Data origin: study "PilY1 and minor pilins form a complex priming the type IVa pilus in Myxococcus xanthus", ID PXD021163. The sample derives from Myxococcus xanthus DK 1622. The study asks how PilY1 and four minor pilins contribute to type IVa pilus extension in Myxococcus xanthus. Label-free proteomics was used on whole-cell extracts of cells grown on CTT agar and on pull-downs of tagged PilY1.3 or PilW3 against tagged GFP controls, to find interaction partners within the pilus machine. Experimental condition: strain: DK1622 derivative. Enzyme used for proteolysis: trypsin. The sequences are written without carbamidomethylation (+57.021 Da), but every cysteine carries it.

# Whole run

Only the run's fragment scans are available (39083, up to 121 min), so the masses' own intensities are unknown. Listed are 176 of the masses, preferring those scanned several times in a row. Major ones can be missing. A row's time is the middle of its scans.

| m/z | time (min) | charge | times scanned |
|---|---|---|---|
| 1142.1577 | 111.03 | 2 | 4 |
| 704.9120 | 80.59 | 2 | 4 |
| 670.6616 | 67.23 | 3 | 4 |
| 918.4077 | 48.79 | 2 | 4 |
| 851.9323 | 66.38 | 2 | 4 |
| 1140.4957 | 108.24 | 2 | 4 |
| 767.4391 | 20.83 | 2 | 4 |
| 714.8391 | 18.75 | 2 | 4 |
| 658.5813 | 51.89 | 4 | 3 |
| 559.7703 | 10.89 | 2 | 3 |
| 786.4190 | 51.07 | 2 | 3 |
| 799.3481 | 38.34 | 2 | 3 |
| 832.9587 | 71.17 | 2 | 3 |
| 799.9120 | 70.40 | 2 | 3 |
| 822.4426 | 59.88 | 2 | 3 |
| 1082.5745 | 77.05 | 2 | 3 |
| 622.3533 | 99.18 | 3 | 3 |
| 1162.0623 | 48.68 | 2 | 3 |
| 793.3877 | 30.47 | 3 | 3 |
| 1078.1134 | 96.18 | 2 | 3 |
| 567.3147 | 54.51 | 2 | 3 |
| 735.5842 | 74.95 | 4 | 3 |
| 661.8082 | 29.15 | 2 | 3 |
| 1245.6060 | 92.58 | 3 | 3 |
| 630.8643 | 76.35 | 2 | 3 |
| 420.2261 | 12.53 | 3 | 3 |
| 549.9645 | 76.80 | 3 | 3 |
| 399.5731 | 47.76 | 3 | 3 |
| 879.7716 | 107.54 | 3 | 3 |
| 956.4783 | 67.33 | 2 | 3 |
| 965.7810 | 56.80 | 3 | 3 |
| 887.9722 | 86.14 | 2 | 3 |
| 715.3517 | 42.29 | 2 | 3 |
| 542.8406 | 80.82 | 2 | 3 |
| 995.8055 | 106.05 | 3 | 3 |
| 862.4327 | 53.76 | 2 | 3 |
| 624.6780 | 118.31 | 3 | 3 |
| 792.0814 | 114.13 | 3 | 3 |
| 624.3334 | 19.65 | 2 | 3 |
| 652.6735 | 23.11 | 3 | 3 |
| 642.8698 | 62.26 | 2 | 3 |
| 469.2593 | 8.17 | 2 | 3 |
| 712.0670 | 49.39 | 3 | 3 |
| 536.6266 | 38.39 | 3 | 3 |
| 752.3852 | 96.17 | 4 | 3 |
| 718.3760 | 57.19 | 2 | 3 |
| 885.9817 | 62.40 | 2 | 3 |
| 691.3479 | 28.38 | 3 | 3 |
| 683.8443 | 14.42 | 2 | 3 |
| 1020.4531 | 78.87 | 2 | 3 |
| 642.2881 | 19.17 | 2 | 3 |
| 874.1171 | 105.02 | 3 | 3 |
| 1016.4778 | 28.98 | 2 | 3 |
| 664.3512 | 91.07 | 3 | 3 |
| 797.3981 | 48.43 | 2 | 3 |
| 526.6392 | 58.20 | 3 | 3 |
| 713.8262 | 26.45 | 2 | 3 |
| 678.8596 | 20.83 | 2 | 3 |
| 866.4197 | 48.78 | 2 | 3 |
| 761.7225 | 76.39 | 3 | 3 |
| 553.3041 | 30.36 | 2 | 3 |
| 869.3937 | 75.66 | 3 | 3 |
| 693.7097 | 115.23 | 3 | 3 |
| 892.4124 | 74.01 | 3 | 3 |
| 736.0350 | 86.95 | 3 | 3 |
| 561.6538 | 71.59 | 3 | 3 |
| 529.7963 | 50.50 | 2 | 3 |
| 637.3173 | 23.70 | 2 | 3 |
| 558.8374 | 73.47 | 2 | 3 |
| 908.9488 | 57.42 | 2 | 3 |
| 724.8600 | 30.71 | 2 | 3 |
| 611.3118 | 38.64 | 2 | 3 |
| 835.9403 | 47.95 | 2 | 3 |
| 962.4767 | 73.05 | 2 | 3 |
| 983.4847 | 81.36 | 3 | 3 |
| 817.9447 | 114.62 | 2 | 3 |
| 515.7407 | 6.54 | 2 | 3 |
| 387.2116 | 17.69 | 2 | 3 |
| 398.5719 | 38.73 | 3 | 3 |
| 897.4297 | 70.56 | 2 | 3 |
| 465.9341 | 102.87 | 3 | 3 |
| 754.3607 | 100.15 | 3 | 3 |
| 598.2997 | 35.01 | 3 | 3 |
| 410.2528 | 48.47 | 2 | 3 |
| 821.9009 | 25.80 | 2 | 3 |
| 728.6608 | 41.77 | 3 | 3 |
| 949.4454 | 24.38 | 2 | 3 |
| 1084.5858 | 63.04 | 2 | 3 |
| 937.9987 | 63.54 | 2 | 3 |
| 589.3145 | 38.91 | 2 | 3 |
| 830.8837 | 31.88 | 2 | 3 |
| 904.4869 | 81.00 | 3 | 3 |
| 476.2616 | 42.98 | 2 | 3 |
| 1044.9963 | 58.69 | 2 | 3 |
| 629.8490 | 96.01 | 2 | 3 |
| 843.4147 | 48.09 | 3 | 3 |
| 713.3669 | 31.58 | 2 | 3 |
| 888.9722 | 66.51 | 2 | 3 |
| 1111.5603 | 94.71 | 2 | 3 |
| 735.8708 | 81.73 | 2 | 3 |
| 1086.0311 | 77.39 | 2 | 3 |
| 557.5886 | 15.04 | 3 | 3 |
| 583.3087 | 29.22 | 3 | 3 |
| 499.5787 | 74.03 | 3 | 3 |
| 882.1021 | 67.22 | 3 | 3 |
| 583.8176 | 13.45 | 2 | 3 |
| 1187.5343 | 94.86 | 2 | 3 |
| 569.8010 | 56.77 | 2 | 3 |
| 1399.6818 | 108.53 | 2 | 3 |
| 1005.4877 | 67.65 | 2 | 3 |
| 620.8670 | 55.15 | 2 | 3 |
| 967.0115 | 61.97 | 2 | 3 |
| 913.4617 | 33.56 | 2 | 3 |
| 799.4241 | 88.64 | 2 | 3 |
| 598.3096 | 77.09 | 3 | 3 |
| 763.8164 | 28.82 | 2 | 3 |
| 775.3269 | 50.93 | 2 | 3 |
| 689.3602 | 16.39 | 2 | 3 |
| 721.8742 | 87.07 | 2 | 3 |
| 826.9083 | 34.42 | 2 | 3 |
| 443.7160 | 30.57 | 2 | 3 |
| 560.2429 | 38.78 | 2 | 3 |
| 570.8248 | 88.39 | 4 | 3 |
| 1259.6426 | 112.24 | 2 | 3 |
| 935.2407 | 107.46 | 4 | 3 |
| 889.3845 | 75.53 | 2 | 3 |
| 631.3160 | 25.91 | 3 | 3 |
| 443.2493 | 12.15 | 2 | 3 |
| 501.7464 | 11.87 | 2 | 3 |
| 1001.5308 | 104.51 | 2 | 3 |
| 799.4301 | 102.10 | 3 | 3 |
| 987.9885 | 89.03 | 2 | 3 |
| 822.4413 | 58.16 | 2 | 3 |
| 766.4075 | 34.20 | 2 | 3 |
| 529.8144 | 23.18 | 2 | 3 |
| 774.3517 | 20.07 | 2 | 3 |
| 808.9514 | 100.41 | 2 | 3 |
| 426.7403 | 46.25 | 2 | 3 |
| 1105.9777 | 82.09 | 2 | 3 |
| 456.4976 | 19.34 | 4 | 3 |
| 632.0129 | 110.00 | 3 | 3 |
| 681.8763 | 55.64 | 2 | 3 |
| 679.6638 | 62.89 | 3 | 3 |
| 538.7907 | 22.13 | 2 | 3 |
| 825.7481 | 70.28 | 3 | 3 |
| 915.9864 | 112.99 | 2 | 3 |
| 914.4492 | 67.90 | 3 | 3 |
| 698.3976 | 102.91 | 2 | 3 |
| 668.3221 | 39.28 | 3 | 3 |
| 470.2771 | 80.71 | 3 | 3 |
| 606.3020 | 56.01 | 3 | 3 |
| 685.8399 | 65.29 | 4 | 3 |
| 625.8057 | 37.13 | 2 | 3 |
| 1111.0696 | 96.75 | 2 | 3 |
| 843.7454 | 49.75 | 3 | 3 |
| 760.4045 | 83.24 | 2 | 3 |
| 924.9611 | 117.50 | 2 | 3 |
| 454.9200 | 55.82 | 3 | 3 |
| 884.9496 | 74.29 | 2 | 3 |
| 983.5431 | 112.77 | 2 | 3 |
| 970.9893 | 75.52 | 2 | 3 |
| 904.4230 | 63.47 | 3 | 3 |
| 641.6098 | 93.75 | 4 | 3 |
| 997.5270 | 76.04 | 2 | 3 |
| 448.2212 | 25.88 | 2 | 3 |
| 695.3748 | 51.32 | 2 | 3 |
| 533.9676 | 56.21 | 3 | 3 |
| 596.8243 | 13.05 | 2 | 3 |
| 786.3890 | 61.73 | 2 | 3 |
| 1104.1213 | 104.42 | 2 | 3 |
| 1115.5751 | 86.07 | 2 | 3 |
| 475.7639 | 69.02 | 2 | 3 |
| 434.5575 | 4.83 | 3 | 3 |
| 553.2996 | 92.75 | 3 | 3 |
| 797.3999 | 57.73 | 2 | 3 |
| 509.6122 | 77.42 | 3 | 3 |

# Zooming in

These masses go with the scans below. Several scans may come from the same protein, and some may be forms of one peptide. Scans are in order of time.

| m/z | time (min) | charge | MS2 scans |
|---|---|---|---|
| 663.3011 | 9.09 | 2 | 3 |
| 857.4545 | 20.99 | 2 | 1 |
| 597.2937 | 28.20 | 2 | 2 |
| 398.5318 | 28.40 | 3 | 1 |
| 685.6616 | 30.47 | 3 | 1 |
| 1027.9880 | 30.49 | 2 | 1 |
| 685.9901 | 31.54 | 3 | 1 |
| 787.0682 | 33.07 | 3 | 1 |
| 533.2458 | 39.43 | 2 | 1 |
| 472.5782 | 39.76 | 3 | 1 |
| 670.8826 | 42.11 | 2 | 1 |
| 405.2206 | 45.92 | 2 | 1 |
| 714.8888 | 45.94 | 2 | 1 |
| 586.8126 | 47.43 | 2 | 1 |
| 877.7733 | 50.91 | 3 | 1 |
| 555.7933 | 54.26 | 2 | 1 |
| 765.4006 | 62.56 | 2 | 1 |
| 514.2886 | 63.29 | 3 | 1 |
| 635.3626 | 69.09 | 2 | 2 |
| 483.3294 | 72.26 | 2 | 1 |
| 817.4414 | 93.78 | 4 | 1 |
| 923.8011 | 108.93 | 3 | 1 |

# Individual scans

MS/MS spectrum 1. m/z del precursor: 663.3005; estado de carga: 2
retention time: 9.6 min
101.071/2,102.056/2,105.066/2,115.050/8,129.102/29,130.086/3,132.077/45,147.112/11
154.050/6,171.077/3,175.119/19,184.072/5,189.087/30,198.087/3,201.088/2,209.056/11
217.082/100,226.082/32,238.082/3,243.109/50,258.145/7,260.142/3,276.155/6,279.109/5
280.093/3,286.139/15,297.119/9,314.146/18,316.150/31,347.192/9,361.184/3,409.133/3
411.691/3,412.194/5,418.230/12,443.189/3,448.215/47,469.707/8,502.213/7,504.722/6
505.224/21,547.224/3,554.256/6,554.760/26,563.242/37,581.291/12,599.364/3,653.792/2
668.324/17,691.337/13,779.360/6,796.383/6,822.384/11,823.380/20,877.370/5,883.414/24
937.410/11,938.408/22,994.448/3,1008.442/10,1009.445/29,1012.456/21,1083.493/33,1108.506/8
Peak identities: 243.109 [b2] | 1083.493 [y10] | 226.082 [b2-17] | 129.102 [y1-18] | 883.414 [y8] | 1012.456 [y9] | 314.146 [b3] | 668.324 [y6] | 418.230 [y4] | 581.291 [y5] | 147.112 [y1] | 347.192 [y3] | 297.119 [b3-17] | 258.145 [y2-18] | 796.383 [y7] | 276.155 [y2] | 779.360 [y7-17] | 994.448 [y9-18] | 443.189 [b4] | 130.086 [y1-17] | 101.071 [imm Q] | 102.056 [imm E]
Sequences that fit:
1. NQAESQSYAAEK (99%)
Protein: Chaperone protein DnaK (dnaK, Q1D7I0)

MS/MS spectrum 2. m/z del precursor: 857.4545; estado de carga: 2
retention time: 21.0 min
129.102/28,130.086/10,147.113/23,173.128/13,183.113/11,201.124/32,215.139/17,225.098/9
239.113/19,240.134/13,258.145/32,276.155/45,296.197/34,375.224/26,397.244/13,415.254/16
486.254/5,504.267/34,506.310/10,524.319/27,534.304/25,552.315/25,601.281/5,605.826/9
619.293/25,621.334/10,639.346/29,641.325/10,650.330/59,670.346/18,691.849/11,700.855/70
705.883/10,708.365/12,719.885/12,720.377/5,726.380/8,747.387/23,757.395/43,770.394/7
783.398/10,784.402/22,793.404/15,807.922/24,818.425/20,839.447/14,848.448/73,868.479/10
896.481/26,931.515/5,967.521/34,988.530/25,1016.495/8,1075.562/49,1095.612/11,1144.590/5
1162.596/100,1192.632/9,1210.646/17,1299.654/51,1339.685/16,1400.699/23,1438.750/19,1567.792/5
Peak identities: 1162.596 [y11] | 848.448 [precursor-18(2+)] | 700.855 [y13(2+)] | 650.330 [y12(2+)] | 1299.654 [y12] | 1075.562 [y10] | 276.155 [y2] | 757.395 [y14(2+)] | 504.267 [y4] | 967.521 [b10] | 296.197 [b3-18] | 201.124 [b2] | 258.145 [y2-18] | 639.346 [b6] | 129.102 [y1-18] | 524.319 [a5] | 375.224 [y3] | 896.481 [b9] | 534.304 [b5-18] | 988.530 [y9] | 619.293 [y5] | 552.315 [b5] | 807.922 [y15(2+)] | 747.387 [y6] | 1400.699 [y13] | 147.113 [y1] | 784.402 [b15(2+)] | 818.425 [y7] | 239.113 [internal TH] | 1438.750 [b14] | 670.346 [b13(2+)] | 1210.646 [b12] | 215.139 [internal TI] | 1339.685 [b13] | 415.254 [b4] | 397.244 [b4-18] | 173.128 [a2] | 708.365 [b7-18] | 719.885 [b14(2+)] | 691.849 [y13-18(2+)] | 1095.612 [b11] | 183.113 [b2-18] | 641.325 [y12-18(2+)] | 783.398 [b8] | 621.334 [b6-18] | 130.086 [y1-17] | 225.098 [internal HS] | 605.826 [b12(2+)] | 1192.632 [b12-18] | 726.380 [b7] | 1567.792 [b15] | 1144.590 [y11-18] | 601.281 [y5-18] | 486.254 [y4-18] | 931.515 [y8]
Sequences that fit:
1. VTITHSSGLAKDEVEK (99%)
Protein: Chaperone protein DnaK (dnaK, Q1D7I0)

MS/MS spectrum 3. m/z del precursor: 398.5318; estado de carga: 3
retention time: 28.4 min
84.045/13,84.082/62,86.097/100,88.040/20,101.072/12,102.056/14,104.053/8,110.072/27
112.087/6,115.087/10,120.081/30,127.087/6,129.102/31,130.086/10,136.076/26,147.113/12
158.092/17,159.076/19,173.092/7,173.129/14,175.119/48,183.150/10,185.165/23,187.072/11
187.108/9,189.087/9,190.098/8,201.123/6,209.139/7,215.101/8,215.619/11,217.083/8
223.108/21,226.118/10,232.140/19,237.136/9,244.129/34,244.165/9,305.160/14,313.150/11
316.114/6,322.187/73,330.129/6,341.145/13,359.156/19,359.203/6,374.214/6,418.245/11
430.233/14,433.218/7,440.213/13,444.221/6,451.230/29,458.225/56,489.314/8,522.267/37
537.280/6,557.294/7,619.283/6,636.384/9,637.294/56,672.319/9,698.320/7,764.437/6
Peak identities: 322.187 [y2] | 84.082 [imm K-17] | 458.225 [b4] | 637.294 [y5] | 175.119 [y1] | 522.267 [y4] | 244.129 [b2] | 120.081 [imm F] | 451.230 [y3] | 88.040 [imm D] | 359.156 [b3] | 159.076 [internal DA-28] | 158.092 [y1-17] | 102.056 [imm E] | 305.160 [y2-17] | 430.233 [a4] | 341.145 [b3-18] | 84.045 [imm E-18] | 440.213 [b4-18] | 187.072 [internal DA] | 226.118 [y3(2+)] | 672.319 [b6] | 187.108 [internal DV-28] | 215.101 [internal DV] | 557.294 [b5] | 433.218 [y3-18] | 619.283 [y5-18] | 112.087 [imm R-17] | 316.114 [internal DAE] | 330.129 [internal DDV]
Sequences that fit:
1. KDDVVDAEFR (99%)
Protein: Chaperone protein DnaK (dnaK, Q1D7I0)

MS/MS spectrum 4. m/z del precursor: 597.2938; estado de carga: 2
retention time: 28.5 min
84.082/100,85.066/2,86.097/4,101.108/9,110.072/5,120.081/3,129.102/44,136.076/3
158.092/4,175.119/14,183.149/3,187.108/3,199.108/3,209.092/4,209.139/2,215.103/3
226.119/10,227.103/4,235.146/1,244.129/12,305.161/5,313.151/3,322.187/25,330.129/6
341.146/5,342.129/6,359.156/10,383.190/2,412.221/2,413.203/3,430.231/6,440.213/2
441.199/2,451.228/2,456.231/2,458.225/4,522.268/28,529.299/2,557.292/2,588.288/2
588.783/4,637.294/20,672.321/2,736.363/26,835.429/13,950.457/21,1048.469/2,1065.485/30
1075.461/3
The same neutral mass as scan 3, at another charge and at about the same time. Recurring here: scan 3's b4, b5, b6, y1, y2, y3, y4 and y5.
Peak identities: 84.082 [imm K-17] | 1065.485 [y9] | 522.268 [y4] | 736.363 [y6] | 322.187 [y2] | 950.457 [y8] | 637.294 [y5] | 175.119 [y1] | 835.429 [y7] | 244.129 [b2] | 359.156 [b3] | 226.119 [b2-18] | 101.108 [a1] | 430.231 [a4] | 342.129 [b3-17] | 330.129 [internal DDV] | 341.146 [b3-18] | 305.161 [y2-17] | 227.103 [b2-17] | 588.783 [precursor-17(2+)] | 158.092 [y1-17] | 458.225 [b4] | 120.081 [imm F] | 187.108 [internal DV-28] | 215.103 [internal DV] | 529.299 [a5] | 672.321 [b6] | 440.213 [b4-18] | 588.288 [precursor-18(2+)] | 557.292 [b5] | 441.199 [b4-17] | 451.228 [y3]
Sequences that fit:
1. KDDVVDAEFR (99%)
Protein: Chaperone protein DnaK (dnaK, Q1D7I0)

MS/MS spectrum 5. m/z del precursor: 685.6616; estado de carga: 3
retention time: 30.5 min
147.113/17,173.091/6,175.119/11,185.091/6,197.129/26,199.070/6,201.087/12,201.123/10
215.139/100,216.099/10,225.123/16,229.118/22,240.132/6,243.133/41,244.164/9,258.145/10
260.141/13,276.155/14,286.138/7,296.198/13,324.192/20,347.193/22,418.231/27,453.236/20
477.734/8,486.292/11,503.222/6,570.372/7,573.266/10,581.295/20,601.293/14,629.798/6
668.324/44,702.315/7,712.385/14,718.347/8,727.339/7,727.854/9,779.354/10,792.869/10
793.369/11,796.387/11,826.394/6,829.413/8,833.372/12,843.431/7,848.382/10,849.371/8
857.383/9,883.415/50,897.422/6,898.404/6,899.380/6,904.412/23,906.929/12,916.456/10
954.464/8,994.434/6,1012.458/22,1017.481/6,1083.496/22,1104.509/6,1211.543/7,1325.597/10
Compared with scan 1, this peptide measures about 729.38 Da heavier. Recurring here: scan 1's y3, y4, y5, y6, y7, y8, y9 and y10.
Peak identities: 215.139 [a2] | 883.415 [y8] | 668.324 [y6] | 243.133 [b2] | 418.231 [y4] | 1012.458 [y9] | 347.193 [y3] | 1083.496 [y10] | 229.118 [internal VE] | 324.192 [b3-18] | 453.236 [b4-18] | 581.295 [y5] | 147.113 [y1] | 225.123 [b2-18] | 276.155 [y2] | 260.141 [internal MK] | 906.929 [y16(2+)] | 201.087 [internal AE] | 796.387 [y7] | 793.369 [y14(2+) iso1] | 1325.597 [y12] | 258.145 [y2-18] | 848.382 [y15-18(2+)] | 792.869 [y14(2+)] | 779.354 [y7-17] | 216.099 [internal SQ] | 201.123 [internal VE-28] | 857.383 [y15(2+)] | 954.464 [b8-18] | 718.347 [y13-18(2+)] | 477.734 [b8-18(2+)] | 1211.543 [y11] | 898.404 [y16-17(2+)] | 173.091 [internal AE-28]
Sequences that fit:
1. ELVEMKNQAESQSYAAEK (99%)
Protein: Chaperone protein DnaK (dnaK, Q1D7I0)

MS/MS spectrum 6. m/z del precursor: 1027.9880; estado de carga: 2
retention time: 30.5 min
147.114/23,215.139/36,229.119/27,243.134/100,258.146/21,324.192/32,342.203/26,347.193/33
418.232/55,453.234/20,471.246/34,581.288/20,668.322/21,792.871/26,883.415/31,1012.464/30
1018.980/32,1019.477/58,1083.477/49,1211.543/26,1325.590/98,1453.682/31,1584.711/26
The same neutral mass as scan 5, in a different charge state and at about the same time. Recurring here: scan 5's y5, y6, y8, y9, y10, y11, y12 and y14(2+).
Peak identities: 243.134 [b2] | 1325.590 [y12] | 1019.477 [precursor-17(2+)] | 418.232 [y4] | 1083.477 [y10] | 215.139 [a2] | 471.246 [b4] | 347.193 [y3] | 324.192 [b3-18] | 1018.980 [precursor-18(2+)] | 883.415 [y8] | 1453.682 [y13] | 1012.464 [y9] | 229.119 [internal VE] | 342.203 [b3] | 1584.711 [y14] | 792.871 [y14(2+)] | 1211.543 [y11] | 147.114 [y1] | 258.146 [y2-18] | 668.322 [y6] | 581.288 [y5] | 453.234 [b4-18]
Sequences that fit:
1. ELVEMKNQAESQSYAAEK (99%)
Protein: Chaperone protein DnaK (dnaK, Q1D7I0)

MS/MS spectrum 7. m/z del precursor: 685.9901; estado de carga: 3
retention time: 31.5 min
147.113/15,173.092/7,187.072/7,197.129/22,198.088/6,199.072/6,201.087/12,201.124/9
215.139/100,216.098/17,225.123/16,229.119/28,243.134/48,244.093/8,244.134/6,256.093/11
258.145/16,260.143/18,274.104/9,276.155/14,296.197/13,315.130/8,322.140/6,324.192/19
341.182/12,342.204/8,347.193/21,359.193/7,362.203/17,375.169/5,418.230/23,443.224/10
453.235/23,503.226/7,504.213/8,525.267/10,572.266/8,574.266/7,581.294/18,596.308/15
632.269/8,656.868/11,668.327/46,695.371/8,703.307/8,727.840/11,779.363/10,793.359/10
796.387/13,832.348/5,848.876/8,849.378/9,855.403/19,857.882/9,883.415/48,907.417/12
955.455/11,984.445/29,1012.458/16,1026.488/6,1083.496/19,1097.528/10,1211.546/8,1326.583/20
Relative to scan 5, the neutral mass is about 0.99 Da heavier. The peaks in common include scan 5's y4, y5, y6, y7, y8, y9, y10 and y11. Shifted by that mass, divided by the ion's charge: that scan's y12 to 1326.583, y14(2+) to 793.359, y15(2+) to 857.882, y16(2+) to 907.417.
Peak identities: 215.139 [a2] | 243.134 [b2] | 883.415 [y8] | 668.327 [y6] | 229.119 [internal VE] | 418.230 [y4] | 453.235 [b4-18] | 347.193 [y3] | 1326.583 [y12] | 324.192 [b3-18] | 1083.496 [y10] | 260.143 [internal MK] | 581.294 [y5] | 216.098 [internal SQ] | 1012.458 [y9] | 258.145 [y2-18] | 225.123 [b2-18] | 147.113 [y1] | 276.155 [y2] | 796.387 [y7] | 201.087 [internal AE] | 907.417 [y16(2+)] | 955.455 [b8-18] | 727.840 [y13(2+)] | 779.363 [y7-17] | 793.359 [y14(2+)] | 443.224 [internal KN(deam)QA] | 849.378 [y15-17(2+)] | 857.882 [y15(2+)] | 201.124 [internal VE-28] | 244.093 [internal N(deam)Q] | 848.876 [y15-18(2+)] | 342.204 [b3] | 1211.546 [y11] | 315.130 [internal N(deam)QA] | 504.213 [internal EMKN(deam)] | 503.226 [internal MKN(deam)Q] | 173.092 [internal AE-28] | 322.140 [internal SYA] | 198.088 [internal SQ-18] | 1026.488 [b9-18] | 375.169 [internal MKN(deam)]
Sequences that fit:
1. ELVEMKN(deam)QAESQSYAAEK (95%)
Protein: Chaperone protein DnaK (dnaK, Q1D7I0)

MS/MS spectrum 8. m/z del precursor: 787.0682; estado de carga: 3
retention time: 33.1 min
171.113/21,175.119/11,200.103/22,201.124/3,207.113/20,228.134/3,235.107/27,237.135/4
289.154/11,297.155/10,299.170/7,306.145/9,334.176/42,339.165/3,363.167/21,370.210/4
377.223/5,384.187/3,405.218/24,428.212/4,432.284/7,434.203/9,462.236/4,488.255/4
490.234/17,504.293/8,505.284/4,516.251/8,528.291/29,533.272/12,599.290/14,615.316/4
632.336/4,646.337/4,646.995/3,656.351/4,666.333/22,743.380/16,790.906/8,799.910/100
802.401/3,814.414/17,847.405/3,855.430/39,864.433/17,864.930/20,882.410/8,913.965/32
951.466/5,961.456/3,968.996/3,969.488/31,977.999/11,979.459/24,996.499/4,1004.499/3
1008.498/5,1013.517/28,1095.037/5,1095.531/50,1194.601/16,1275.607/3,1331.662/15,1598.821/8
Peak identities: 799.910 [y15(2+)] | 1095.531 [y10] | 334.176 [b3] | 855.430 [y16-18(2+)] | 913.965 [y17(2+)] | 969.488 [y18-17(2+)] | 528.291 [y4] | 1013.517 [y19(2+)] | 235.107 [internal AY] | 405.218 [b4] | 200.103 [internal AQ] | 666.333 [y12(2+)] | 363.167 [internal YAQ] | 171.113 [b2] | 864.930 [y16(2+) iso1] | 207.113 [internal AY-28] | 864.433 [y16(2+)] | 814.414 [y7] | 1194.601 [y11] | 743.380 [y6] | 1331.662 [y12] | 533.272 [b5] | 977.999 [y18(2+)] | 175.119 [y1] | 306.145 [internal AYA] | 434.203 [internal AYAQ] | 516.251 [b5-17] | 504.293 [internal PGIHV] | 790.906 [y15-18(2+)] | 1598.821 [y15] | 299.170 [internal AQV] | 1095.037 [y20(2+)] | 1008.498 [y9] | 951.466 [y8] | 462.236 [internal YAQV] | 615.316 [b6-17] | 656.351 [y5] | 428.212 [internal AQVE] | 632.336 [b6] | 237.135 [internal HV] | 384.187 [internal ASQP] | 1004.499 [y19-18(2+)] | 968.996 [y18-18(2+)] | 228.134 [internal QV]
Sequences that fit:
1. VAYAQVEPGIHVSGHASQPQQR (99%)
Protein: Ribonuclease J (rnj, Q1DC87)

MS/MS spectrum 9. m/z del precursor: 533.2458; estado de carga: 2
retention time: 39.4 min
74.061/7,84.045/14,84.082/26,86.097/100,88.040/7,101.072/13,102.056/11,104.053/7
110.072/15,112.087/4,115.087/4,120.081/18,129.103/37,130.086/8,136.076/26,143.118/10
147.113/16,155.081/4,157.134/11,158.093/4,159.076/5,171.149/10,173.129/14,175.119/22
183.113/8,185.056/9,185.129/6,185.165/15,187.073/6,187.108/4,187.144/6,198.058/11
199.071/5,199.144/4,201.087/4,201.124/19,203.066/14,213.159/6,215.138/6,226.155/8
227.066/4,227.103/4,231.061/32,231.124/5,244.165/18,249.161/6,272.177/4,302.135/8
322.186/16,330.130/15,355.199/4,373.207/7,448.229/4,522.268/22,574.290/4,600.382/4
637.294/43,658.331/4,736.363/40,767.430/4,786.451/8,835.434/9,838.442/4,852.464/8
Relative to scan 4, the neutral mass is about 128.10 Da lighter. Shared peaks include scan 4's y1, y2, y4, y5, y6 and y7. Shifted by that mass: that scan's b3 to 231.061 (b2 here), b4 to 330.130 (b3 here).
Peak identities: 637.294 [y5] | 736.363 [y6] | 231.061 [b2] | 175.119 [y1] | 522.268 [y4] | 120.081 [imm F] | 322.186 [y2] | 330.130 [b3] | 84.045 [imm E-18] | 203.066 [a2] | 102.056 [imm E] | 835.434 [y7] | 302.135 [a3] | 88.040 [a1] | 158.093 [y1-17] | 112.087 [imm R-17]
Sequences that fit:
1. DDVVDAEFR (99%)
Protein: Chaperone protein DnaK (dnaK, Q1D7I0)

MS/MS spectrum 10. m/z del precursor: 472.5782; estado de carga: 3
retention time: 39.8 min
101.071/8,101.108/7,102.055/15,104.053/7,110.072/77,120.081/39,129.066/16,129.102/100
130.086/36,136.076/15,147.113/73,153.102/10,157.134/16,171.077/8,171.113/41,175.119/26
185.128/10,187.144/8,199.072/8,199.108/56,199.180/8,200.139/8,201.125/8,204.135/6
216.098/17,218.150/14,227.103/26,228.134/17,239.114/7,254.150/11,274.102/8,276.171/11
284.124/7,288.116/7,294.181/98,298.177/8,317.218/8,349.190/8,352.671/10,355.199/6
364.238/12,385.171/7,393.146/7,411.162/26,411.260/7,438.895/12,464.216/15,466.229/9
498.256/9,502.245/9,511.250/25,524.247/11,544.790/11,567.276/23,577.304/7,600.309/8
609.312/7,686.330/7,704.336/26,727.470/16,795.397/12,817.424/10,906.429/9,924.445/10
Peak identities: 129.102 [y1-18] | 294.181 [y2] | 110.072 [imm H] | 147.113 [y1] | 199.108 [b2] | 171.113 [a2] | 120.081 [imm F] | 130.086 [y1-17] | 227.103 [internal PE] | 411.162 [internal HTGD] | 704.336 [y6] | 567.276 [y5] | 102.055 [imm E] | 438.895 [y12(3+)] | 276.171 [y2-18] | 544.790 [y10(2+)] | 817.424 [y7] | 352.671 [y6(2+)] | 466.229 [y4] | 498.256 [internal PEGTL] | 600.309 [y11-18(2+)] | 274.102 [internal TGD] | 686.330 [y6-18] | 609.312 [y11(2+)] | 284.124 [internal PEG] | 385.171 [b4] | 288.116 [internal EGT] | 101.108 [imm K] | 239.114 [internal HT]
Sequences that fit:
1. TPEGTLIHTGDFK (99%)
Protein: Ribonuclease J (rnj, Q1DC87)

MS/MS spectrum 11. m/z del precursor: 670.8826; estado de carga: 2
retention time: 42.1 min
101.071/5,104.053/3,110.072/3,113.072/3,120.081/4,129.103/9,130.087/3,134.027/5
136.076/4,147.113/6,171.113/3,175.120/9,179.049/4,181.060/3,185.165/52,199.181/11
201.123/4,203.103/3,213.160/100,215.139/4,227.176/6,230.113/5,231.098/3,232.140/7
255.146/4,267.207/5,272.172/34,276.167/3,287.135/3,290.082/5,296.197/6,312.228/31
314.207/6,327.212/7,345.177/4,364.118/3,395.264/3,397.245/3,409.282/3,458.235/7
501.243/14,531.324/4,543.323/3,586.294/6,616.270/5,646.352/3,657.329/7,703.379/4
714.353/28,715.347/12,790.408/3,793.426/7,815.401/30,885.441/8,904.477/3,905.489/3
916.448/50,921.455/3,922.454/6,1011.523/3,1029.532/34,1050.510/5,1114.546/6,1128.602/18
Peak identities: 213.160 [b2] | 185.165 [a2] | 916.448 [y9] | 272.172 [y2] | 1029.532 [y10] | 312.228 [b3] | 815.401 [y8] | 714.353 [y7] | 1128.602 [y11] | 175.120 [y1] | 458.235 [y4] | 657.329 [y6] | 296.197 [internal VLT-18] | 586.294 [y5] | 314.207 [internal VLT] | 101.071 [imm Q] | 230.113 [internal TGA] | 215.139 [internal LT] | 255.146 [y2-17] | 1011.523 [y10-18] | 203.103 [internal TT]
Sequences that fit:
1. VLVLTTGAQGEPR (99%)
Protein: Ribonuclease J (rnj, Q1DC87)

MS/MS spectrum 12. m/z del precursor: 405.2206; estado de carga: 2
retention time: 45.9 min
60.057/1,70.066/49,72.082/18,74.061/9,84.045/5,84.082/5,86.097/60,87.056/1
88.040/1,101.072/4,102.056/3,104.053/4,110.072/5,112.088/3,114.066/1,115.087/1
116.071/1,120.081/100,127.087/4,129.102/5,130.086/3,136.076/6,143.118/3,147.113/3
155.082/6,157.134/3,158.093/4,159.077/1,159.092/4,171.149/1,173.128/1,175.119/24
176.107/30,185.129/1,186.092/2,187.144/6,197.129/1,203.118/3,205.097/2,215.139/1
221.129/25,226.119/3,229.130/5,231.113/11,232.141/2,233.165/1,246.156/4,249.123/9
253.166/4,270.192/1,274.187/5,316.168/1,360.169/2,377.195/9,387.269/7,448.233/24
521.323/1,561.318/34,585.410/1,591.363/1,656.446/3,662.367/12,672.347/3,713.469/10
Peak identities: 120.081 [imm F] | 86.097 [imm L/I] | 561.318 [y5] | 221.129 [a2] | 175.119 [y1] | 448.233 [y4] | 662.367 [y6] | 231.113 [b2-18] | 74.061 [imm T] | 249.123 [b2] | 377.195 [y3] | 187.144 [internal TL-28] | 229.130 [y2-17] | 158.093 [y1-17] | 104.053 [imm M] | 246.156 [y2] | 112.088 [imm R-17] | 157.134 [internal LA-28] | 360.169 [y3-17] | 215.139 [internal TL] | 197.129 [internal TL-18] | 185.129 [internal LA] | 316.168 [internal LAM]
Sequences that fit:
1. FTLAMAR (99%)
Protein: Ribonuclease J (rnj, Q1DC87)

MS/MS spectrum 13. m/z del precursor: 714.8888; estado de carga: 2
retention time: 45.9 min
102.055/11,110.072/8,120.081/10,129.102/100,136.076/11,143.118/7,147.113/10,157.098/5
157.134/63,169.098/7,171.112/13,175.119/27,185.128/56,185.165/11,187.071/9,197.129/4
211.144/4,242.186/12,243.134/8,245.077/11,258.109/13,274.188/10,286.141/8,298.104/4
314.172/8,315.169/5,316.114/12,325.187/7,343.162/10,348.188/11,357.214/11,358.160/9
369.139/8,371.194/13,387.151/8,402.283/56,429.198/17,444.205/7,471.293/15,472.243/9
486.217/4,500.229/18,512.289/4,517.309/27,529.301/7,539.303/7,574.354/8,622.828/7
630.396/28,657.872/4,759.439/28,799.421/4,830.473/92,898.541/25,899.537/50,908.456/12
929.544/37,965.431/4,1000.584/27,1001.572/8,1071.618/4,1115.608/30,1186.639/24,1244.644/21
Peak identities: 830.473 [y7] | 157.134 [a2] | 185.128 [b2] | 402.283 [y3] | 929.544 [y8] | 1115.608 [y10] | 630.396 [y5] | 759.439 [y6] | 1000.584 [y9] | 175.119 [y1] | 517.309 [y4] | 1244.644 [y11] | 429.198 [b4] | 171.112 [internal AV] | 371.194 [internal AVAE] | 316.114 [internal EDA] | 245.077 [internal ED] | 102.055 [imm E] | 357.214 [internal LN(deam)K] | 274.188 [y2] | 187.071 [internal DA] | 358.160 [internal LED] | 243.134 [internal LE] | 314.172 [b3] | 286.141 [internal DAV] | 143.118 [internal AV-28] | 622.828 [y11(2+)] | 298.104 [internal EDA-18]
Sequences that fit:
1. ALEDAVAELN(deam)KVR (50%)
2. ALEDAVAEIN(deam)KVR (50%)
The sequence fits with Ile and with Leu.
Protein: Chaperone protein DnaK (dnaK, Q1D7I0)

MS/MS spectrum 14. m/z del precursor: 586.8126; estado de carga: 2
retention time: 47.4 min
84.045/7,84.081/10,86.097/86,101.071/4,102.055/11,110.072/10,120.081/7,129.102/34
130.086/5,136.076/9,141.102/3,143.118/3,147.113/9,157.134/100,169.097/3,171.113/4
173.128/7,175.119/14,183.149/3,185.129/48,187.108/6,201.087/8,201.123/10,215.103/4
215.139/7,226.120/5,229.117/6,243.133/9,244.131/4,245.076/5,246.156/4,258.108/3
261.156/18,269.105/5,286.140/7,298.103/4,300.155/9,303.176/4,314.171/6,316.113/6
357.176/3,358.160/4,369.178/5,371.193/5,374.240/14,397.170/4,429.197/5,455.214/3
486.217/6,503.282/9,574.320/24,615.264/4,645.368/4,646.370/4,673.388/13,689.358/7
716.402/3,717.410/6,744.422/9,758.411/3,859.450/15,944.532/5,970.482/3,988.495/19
Peak identities: 157.134 [a2] | 86.097 [imm L/I] | 185.129 [b2] | 129.102 [y1-18] | 574.320 [y5] | 988.495 [y9] | 261.156 [y2] | 859.450 [y8] | 374.240 [y3] | 673.388 [y6] | 102.055 [imm E] | 84.081 [imm K-17] | 744.422 [y7] | 147.113 [y1] | 243.133 [internal LE] | 503.282 [y4] | 300.155 [internal VAE] | 201.087 [internal AE] | 286.140 [internal DAV] | 215.139 [internal LE-28] | 84.045 [imm E-18] | 316.113 [internal EDA] | 314.171 [b3] | 371.193 [internal AVAE] | 245.076 [internal ED] | 429.197 [b4] | 130.086 [y1-17] | 171.113 [internal AV] | 298.103 [internal EDA-18] | 358.160 [internal LED] | 244.131 [y2-17] | 143.118 [internal AV-28] | 970.482 [y9-18] | 357.176 [internal ELN]
Sequences that fit:
1. ALEDAVAELNK (50%)
2. ALEDAVAEINK (50%)
The sequence fits with Ile and with Leu.
Protein: Chaperone protein DnaK (dnaK, Q1D7I0)

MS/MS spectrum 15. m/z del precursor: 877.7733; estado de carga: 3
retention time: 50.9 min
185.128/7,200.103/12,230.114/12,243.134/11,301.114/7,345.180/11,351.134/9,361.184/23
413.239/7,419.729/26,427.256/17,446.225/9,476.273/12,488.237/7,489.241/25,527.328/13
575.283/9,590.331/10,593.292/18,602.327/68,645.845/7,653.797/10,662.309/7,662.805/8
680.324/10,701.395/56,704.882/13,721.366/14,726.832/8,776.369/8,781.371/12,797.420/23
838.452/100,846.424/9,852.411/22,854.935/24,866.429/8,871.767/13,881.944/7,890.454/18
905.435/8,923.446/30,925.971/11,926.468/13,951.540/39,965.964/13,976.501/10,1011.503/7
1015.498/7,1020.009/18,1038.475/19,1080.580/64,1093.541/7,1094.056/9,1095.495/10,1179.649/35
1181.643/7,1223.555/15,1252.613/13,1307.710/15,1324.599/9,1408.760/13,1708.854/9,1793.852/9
Peak identities: 838.452 [y7] | 602.327 [y5] | 1080.580 [y9] | 701.395 [y6] | 951.540 [y8] | 1179.649 [y10] | 923.446 [b9] | 419.729 [y7(2+)] | 489.241 [y4] | 854.935 [y15(2+)] | 361.184 [y3] | 797.420 [y14(2+)] | 852.411 [b8] | 1038.475 [b10] | 1020.009 [y19(2+)] | 890.454 [y16(2+)] | 593.292 [b5] | 1307.710 [y11] | 1223.555 [b12] | 965.964 [b18(2+)] | 871.767 [precursor-18(3+)] | 1408.760 [y12] | 926.468 [y17(2+) iso1] | 704.882 [y12(2+)] | 476.273 [y8(2+)] | 781.371 [b7] | 230.114 [internal QT] | 345.180 [b3] | 243.134 [internal EI] | 925.971 [y17(2+)] | 653.797 [b13-18(2+)] | 1095.495 [b11] | 680.324 [b6] | 590.331 [y10(2+)] | 976.501 [y18(2+)] | 446.225 [b4] | 575.283 [b5-18] | 846.424 [y15-17(2+)] | 1324.599 [b13] | 1708.854 [y15] | 1793.852 [b17] | 905.435 [b9-18] | 662.805 [b13(2+)] | 776.369 [b15(2+)] | 726.832 [b14(2+)] | 1011.503 [y19-17(2+)] | 662.309 [b6-18] | 881.944 [y16-17(2+)] | 645.845 [y11-17(2+)] | 1015.498 [b19(2+)] | 1093.541 [y20(2+)] | 301.114 [internal DGQ]
Sequences that fit:
1. KSETFSTAADGQTQVEIHVLQGER (99%)
Protein: Chaperone protein DnaK (dnaK, Q1D7I0)

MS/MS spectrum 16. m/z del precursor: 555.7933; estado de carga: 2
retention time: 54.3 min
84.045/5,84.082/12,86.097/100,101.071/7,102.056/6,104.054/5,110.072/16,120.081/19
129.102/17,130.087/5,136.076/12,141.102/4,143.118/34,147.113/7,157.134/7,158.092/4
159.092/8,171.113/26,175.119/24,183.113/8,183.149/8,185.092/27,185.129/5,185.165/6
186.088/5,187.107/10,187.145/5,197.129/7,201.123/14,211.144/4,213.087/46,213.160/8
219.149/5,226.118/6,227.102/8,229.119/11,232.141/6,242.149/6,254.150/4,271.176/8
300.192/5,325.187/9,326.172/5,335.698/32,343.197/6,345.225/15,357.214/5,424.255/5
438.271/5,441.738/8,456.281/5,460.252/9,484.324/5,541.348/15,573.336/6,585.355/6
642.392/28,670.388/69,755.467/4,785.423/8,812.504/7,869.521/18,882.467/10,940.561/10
Peak identities: 86.097 [imm L/I] | 670.388 [y6] | 335.698 [y6(2+)] | 175.119 [y1] | 345.225 [y3] | 201.123 [a2] | 229.119 [b2] | 882.467 [y8] | 460.252 [y4] | 785.423 [y7] | 441.738 [y8(2+)] | 271.176 [y2-17] | 573.336 [y5] | 326.172 [b3] | 158.092 [y1-17]
Sequences that fit:
1. LDPDPIDGLR (99%)
Protein: Ribonuclease J (rnj, Q1DC87)

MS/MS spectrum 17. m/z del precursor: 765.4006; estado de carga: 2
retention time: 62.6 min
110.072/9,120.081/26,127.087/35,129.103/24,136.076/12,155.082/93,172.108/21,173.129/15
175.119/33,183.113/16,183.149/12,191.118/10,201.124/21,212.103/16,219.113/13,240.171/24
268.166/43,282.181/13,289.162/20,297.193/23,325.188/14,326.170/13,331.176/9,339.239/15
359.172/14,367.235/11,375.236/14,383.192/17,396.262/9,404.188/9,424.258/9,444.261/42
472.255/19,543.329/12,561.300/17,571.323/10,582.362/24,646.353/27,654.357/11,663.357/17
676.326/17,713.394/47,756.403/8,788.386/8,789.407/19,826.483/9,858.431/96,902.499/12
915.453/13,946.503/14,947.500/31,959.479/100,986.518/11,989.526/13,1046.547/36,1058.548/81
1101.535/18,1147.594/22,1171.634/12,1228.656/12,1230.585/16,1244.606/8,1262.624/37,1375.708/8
Peak identities: 959.479 [y8] | 858.431 [y7] | 1058.548 [y9] | 268.166 [internal PGL] | 444.261 [a5] | 175.119 [y1] | 646.353 [y5] | 120.081 [imm F] | 472.255 [b5] | 663.357 [y12(2+)] | 212.103 [internal GPG] | 359.172 [b4] | 325.188 [internal GPGL] | 1228.656 [y11] | 1171.634 [y10] | 543.329 [a6] | 367.235 [internal PGLV] | 654.357 [b7-18] | 571.323 [b6] | 331.176 [a4] | 756.403 [precursor-18(2+)]
Sequences that fit:
1. FGPGLVTPDTLQER (99%)
Protein: Ribonuclease J (rnj, Q1DC87)
Likely interfering peptide: VTVEDCLPLVDNR [z=2] - 201.124 [b2] | 289.162 [y2] | 404.188 [y3] | 713.394 [y6] | 826.483 [y7] | 1101.535 [y9] | 1230.585 [y10]

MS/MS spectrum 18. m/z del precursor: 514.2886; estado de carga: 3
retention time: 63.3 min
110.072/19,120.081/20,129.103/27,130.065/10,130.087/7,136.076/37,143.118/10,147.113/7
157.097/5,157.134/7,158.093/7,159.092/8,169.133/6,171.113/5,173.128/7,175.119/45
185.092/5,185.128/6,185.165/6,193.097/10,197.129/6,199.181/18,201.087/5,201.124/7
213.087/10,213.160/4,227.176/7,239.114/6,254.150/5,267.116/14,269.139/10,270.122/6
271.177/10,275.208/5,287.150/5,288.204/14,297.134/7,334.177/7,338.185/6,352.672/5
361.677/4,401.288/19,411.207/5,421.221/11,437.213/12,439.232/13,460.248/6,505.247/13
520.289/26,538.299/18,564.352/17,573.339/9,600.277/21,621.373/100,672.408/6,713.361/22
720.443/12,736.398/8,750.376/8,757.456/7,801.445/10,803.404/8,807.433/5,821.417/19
Peak identities: 621.373 [y5] | 175.119 [y1] | 136.076 [imm Y] | 129.103 [internal VG-28] | 520.289 [b5-18] | 821.417 [b8] | 110.072 [imm H] | 401.288 [y3] | 538.299 [b5] | 199.181 [internal IL-28] | 564.352 [y4] | 288.204 [y2] | 439.232 [b4] | 720.443 [y6] | 421.221 [b4-18] | 143.118 [internal AV-28] | 271.177 [y2-17] | 213.087 [internal PD] | 803.404 [b8-18] | 750.376 [b7] | 173.128 [a2] | 334.177 [internal GYI] | 227.176 [internal IL] | 158.093 [y1-17] | 201.124 [b2] | 338.185 [b3] | 197.129 [internal VP] | 239.114 [internal TH] | 169.133 [internal VP-28] | 171.113 [internal AV] | 185.092 [internal PD-28] | 157.097 [internal VG]
Sequences that fit:
1. VTHTVPDAVGYILR (99%)
Protein: Ribonuclease J (rnj, Q1DC87)

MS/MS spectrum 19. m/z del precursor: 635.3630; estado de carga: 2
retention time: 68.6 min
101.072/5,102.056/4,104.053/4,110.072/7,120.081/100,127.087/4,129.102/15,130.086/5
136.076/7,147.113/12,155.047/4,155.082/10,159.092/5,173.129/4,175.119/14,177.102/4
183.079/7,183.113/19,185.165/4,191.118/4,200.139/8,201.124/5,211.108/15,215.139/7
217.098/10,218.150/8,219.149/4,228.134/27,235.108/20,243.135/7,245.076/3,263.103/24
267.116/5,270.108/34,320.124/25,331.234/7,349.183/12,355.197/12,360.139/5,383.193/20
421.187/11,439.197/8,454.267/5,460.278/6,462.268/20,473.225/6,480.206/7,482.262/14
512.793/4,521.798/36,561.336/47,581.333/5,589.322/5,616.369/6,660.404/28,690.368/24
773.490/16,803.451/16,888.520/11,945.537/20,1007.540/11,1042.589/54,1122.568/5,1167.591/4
Peak identities: 1042.589 [y10] | 561.336 [y5] | 521.798 [y10(2+)] | 270.108 [internal PGD] | 660.404 [y6] | 228.134 [b2] | 945.537 [y9] | 462.268 [y4] | 383.193 [internal PGDL] | 773.490 [y7] | 211.108 [b2-17] | 175.119 [y1] | 482.262 [internal PGDLV] | 349.183 [y3] | 888.520 [y8] | 200.139 [a2] | 480.206 [b5-17] | 581.333 [internal PGDLVV] | 512.793 [y10-18(2+)]
Sequences that fit:
1. LNPGDLVVLSSR (99%)
Protein: Ribonuclease J (rnj, Q1DC87)

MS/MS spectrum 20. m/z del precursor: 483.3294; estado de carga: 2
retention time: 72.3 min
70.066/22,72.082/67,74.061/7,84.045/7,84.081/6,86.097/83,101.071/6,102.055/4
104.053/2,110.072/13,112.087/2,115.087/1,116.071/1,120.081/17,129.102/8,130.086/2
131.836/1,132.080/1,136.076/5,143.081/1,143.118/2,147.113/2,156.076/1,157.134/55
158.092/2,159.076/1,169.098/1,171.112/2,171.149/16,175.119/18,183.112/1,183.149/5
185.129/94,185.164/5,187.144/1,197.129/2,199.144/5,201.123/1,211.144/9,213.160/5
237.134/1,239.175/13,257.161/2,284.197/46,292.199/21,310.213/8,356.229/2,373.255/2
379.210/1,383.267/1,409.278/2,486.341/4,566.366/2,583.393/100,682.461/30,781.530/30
Peak identities: 583.393 [y5] | 185.129 [b2] | 86.097 [imm L/I] | 72.082 [imm V] | 157.134 [a2] | 284.197 [b3] | 781.530 [y7] | 682.461 [y6] | 70.066 [imm P] | 292.199 [y5(2+)] | 175.119 [y1] | 171.149 [internal VV-28] | 211.144 [internal PL] | 310.213 [internal VPL] | 199.144 [internal VV] | 213.160 [internal LV] | 185.164 [internal LV-28] | 183.149 [internal PL-28] | 486.341 [y4] | 112.087 [imm R-17] | 356.229 [y3-17] | 373.255 [y3] | 566.366 [y5-17] | 409.278 [internal LVVP] | 257.161 [y2-17] | 197.129 [internal VP] | 158.092 [y1-17] | 383.267 [b4]
Sequences that fit:
1. ALVVPLVVR (99%)
Protein: Ribonuclease J (rnj, Q1DC87)

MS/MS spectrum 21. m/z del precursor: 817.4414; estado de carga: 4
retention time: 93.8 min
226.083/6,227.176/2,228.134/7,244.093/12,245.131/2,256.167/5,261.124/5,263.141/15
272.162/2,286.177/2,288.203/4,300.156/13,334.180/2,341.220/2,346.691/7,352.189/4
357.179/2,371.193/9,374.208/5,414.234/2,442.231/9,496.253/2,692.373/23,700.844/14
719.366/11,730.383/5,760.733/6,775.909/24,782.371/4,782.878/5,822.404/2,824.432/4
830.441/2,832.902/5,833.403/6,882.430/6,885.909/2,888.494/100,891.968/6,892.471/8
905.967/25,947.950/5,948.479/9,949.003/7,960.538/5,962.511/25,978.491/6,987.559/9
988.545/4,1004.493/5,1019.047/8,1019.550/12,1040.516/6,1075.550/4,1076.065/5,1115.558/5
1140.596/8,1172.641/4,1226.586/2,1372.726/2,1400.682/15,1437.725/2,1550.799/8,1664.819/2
Peak identities: 888.494 [y8] | 962.511 [b18(2+)] | 905.967 [b17(2+)] | 775.909 [b15(2+)] | 692.373 [y6] | 263.141 [internal VY] | 244.093 [internal NE] | 1019.550 [b19(2+) iso1] | 719.366 [b14(2+)] | 987.559 [y9] | 1019.047 [b19(2+)] | 1550.799 [b15] | 1140.596 [b21(2+)] | 346.691 [y6(2+)] | 228.134 [internal LN] | 760.733 [b21(3+)] | 226.083 [internal NE-18] | 261.124 [internal PY] | 374.208 [internal LPY] | 730.383 [internal PYLLNE] | 1076.065 [b20(2+)] | 824.432 [b16(2+)] | 496.253 [y4] | 227.176 [internal LL] | 1437.725 [b14] | 341.220 [internal LLN] | 357.179 [internal LNE]
Sequences that fit:
1. GVLLTHGHEDHLGALPYLLNEVPVPVYGTR (90%)
Protein: Ribonuclease J (rnj, Q1DC87)
Likely interfering peptide: DALAALMVTYPSTHGVFEEEIR [z=3] - 288.203 [y2] | 300.156 [b3] | 371.193 [b4] | 442.231 [b5] | 822.404 [y6] | 978.491 [y8] | 1400.682 [y12]

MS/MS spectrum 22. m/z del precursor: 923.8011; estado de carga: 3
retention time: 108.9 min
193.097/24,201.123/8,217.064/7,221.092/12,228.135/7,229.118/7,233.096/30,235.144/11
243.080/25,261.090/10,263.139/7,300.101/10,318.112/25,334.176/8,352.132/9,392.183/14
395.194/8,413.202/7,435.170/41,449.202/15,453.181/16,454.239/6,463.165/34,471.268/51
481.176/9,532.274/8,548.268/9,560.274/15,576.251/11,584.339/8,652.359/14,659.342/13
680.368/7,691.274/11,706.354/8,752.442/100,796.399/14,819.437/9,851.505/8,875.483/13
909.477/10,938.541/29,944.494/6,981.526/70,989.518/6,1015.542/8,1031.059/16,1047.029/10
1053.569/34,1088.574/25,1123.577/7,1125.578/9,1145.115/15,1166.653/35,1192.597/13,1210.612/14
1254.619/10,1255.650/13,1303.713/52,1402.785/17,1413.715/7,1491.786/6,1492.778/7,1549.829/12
Peak identities: 752.442 [y7] | 981.526 [y18(2+)] | 1303.713 [y12] | 471.268 [y4] | 1166.653 [y11] | 1053.569 [y10] | 463.165 [b4-18] | 233.096 [a2] | 938.541 [y9] | 1088.574 [y20(2+)] | 243.080 [b2-18] | 318.112 [b3] | 193.097 [internal GY-28] | 1402.785 [y13] | 1031.059 [y19(2+)] | 453.181 [a4] | 560.274 [internal PDSLF] | 449.202 [internal GYLD] | 1145.115 [y21(2+)] | 652.359 [y12(2+)] | 392.183 [internal YLD] | 875.483 [y16(2+)] | 659.342 [internal PDSLFV] | 221.092 [internal GY] | 576.251 [b5-18] | 691.274 [b6-18] | 300.101 [b3-18] | 261.090 [b2] | 481.176 [b4] | 352.132 [internal MGY] | 201.123 [internal SL] | 334.176 [internal GYL] | 851.505 [y8] | 413.202 [internal PDSL] | 229.118 [internal LD] | 454.239 [y4-17]
Sequences that fit:
1. EMGYLDVPDSLFVHLDSVPALPAQR (99%)
Protein: Ribonuclease J (rnj, Q1DC87)

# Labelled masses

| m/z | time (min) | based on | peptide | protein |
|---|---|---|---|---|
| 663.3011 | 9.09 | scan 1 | NQAESQSYAAEK | dnaK |
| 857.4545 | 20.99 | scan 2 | VTITHSSGLAKDEVEK | dnaK |
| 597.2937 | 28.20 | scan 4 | KDDVVDAEFR | dnaK |
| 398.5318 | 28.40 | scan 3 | KDDVVDAEFR | dnaK |
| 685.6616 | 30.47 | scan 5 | ELVEMKNQAESQSYAAEK | dnaK |
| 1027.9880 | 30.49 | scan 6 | ELVEMKNQAESQSYAAEK | dnaK |
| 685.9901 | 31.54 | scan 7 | ELVEMKN(deam)QAESQSYAAEK | dnaK |
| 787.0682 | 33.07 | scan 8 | VAYAQVEPGIHVSGHASQPQQR | rnj |
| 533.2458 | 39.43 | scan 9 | DDVVDAEFR | dnaK |
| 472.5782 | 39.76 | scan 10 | TPEGTLIHTGDFK | rnj |
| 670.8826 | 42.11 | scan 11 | VLVLTTGAQGEPR | rnj |
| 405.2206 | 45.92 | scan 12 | FTLAMAR | rnj |
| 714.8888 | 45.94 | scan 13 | ALEDAVAELN(deam)KVR (I or L uncertain) | dnaK |
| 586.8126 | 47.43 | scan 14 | ALEDAVAELNK (I or L uncertain) | dnaK |
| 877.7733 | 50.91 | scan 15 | KSETFSTAADGQTQVEIHVLQGER | dnaK |
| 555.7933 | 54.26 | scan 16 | LDPDPIDGLR | rnj |
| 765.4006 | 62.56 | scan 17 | FGPGLVTPDTLQER | rnj |
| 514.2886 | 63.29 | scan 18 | VTHTVPDAVGYILR | rnj |
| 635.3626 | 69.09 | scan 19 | LNPGDLVVLSSR | rnj |
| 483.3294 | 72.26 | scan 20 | ALVVPLVVR | rnj |
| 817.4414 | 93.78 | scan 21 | GVLLTHGHEDHLGALPYLLNEVPVPVYGTR | rnj |
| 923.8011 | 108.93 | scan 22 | EMGYLDVPDSLFVHLDSVPALPAQR | rnj |

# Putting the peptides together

- Scans 1, 2, 3, 4, 5, 6, 7, 9, 13, 14 and 15: 8 peptides of Chaperone protein DnaK (dnaK, Q1D7I0). These scans cover residues 415-438, 492-507, 524-541, 557-569 and 625-634 of its 636 residues.
- Scans 8, 10, 11, 12, 16, 17, 18, 19, 20, 21 and 22: 11 peptides of Ribonuclease J (rnj, Q1DC87). These scans cover residues 62-98, 132-168, 261-298, 313-324, 347-368, 438-451 and 537-545 of its 546 residues.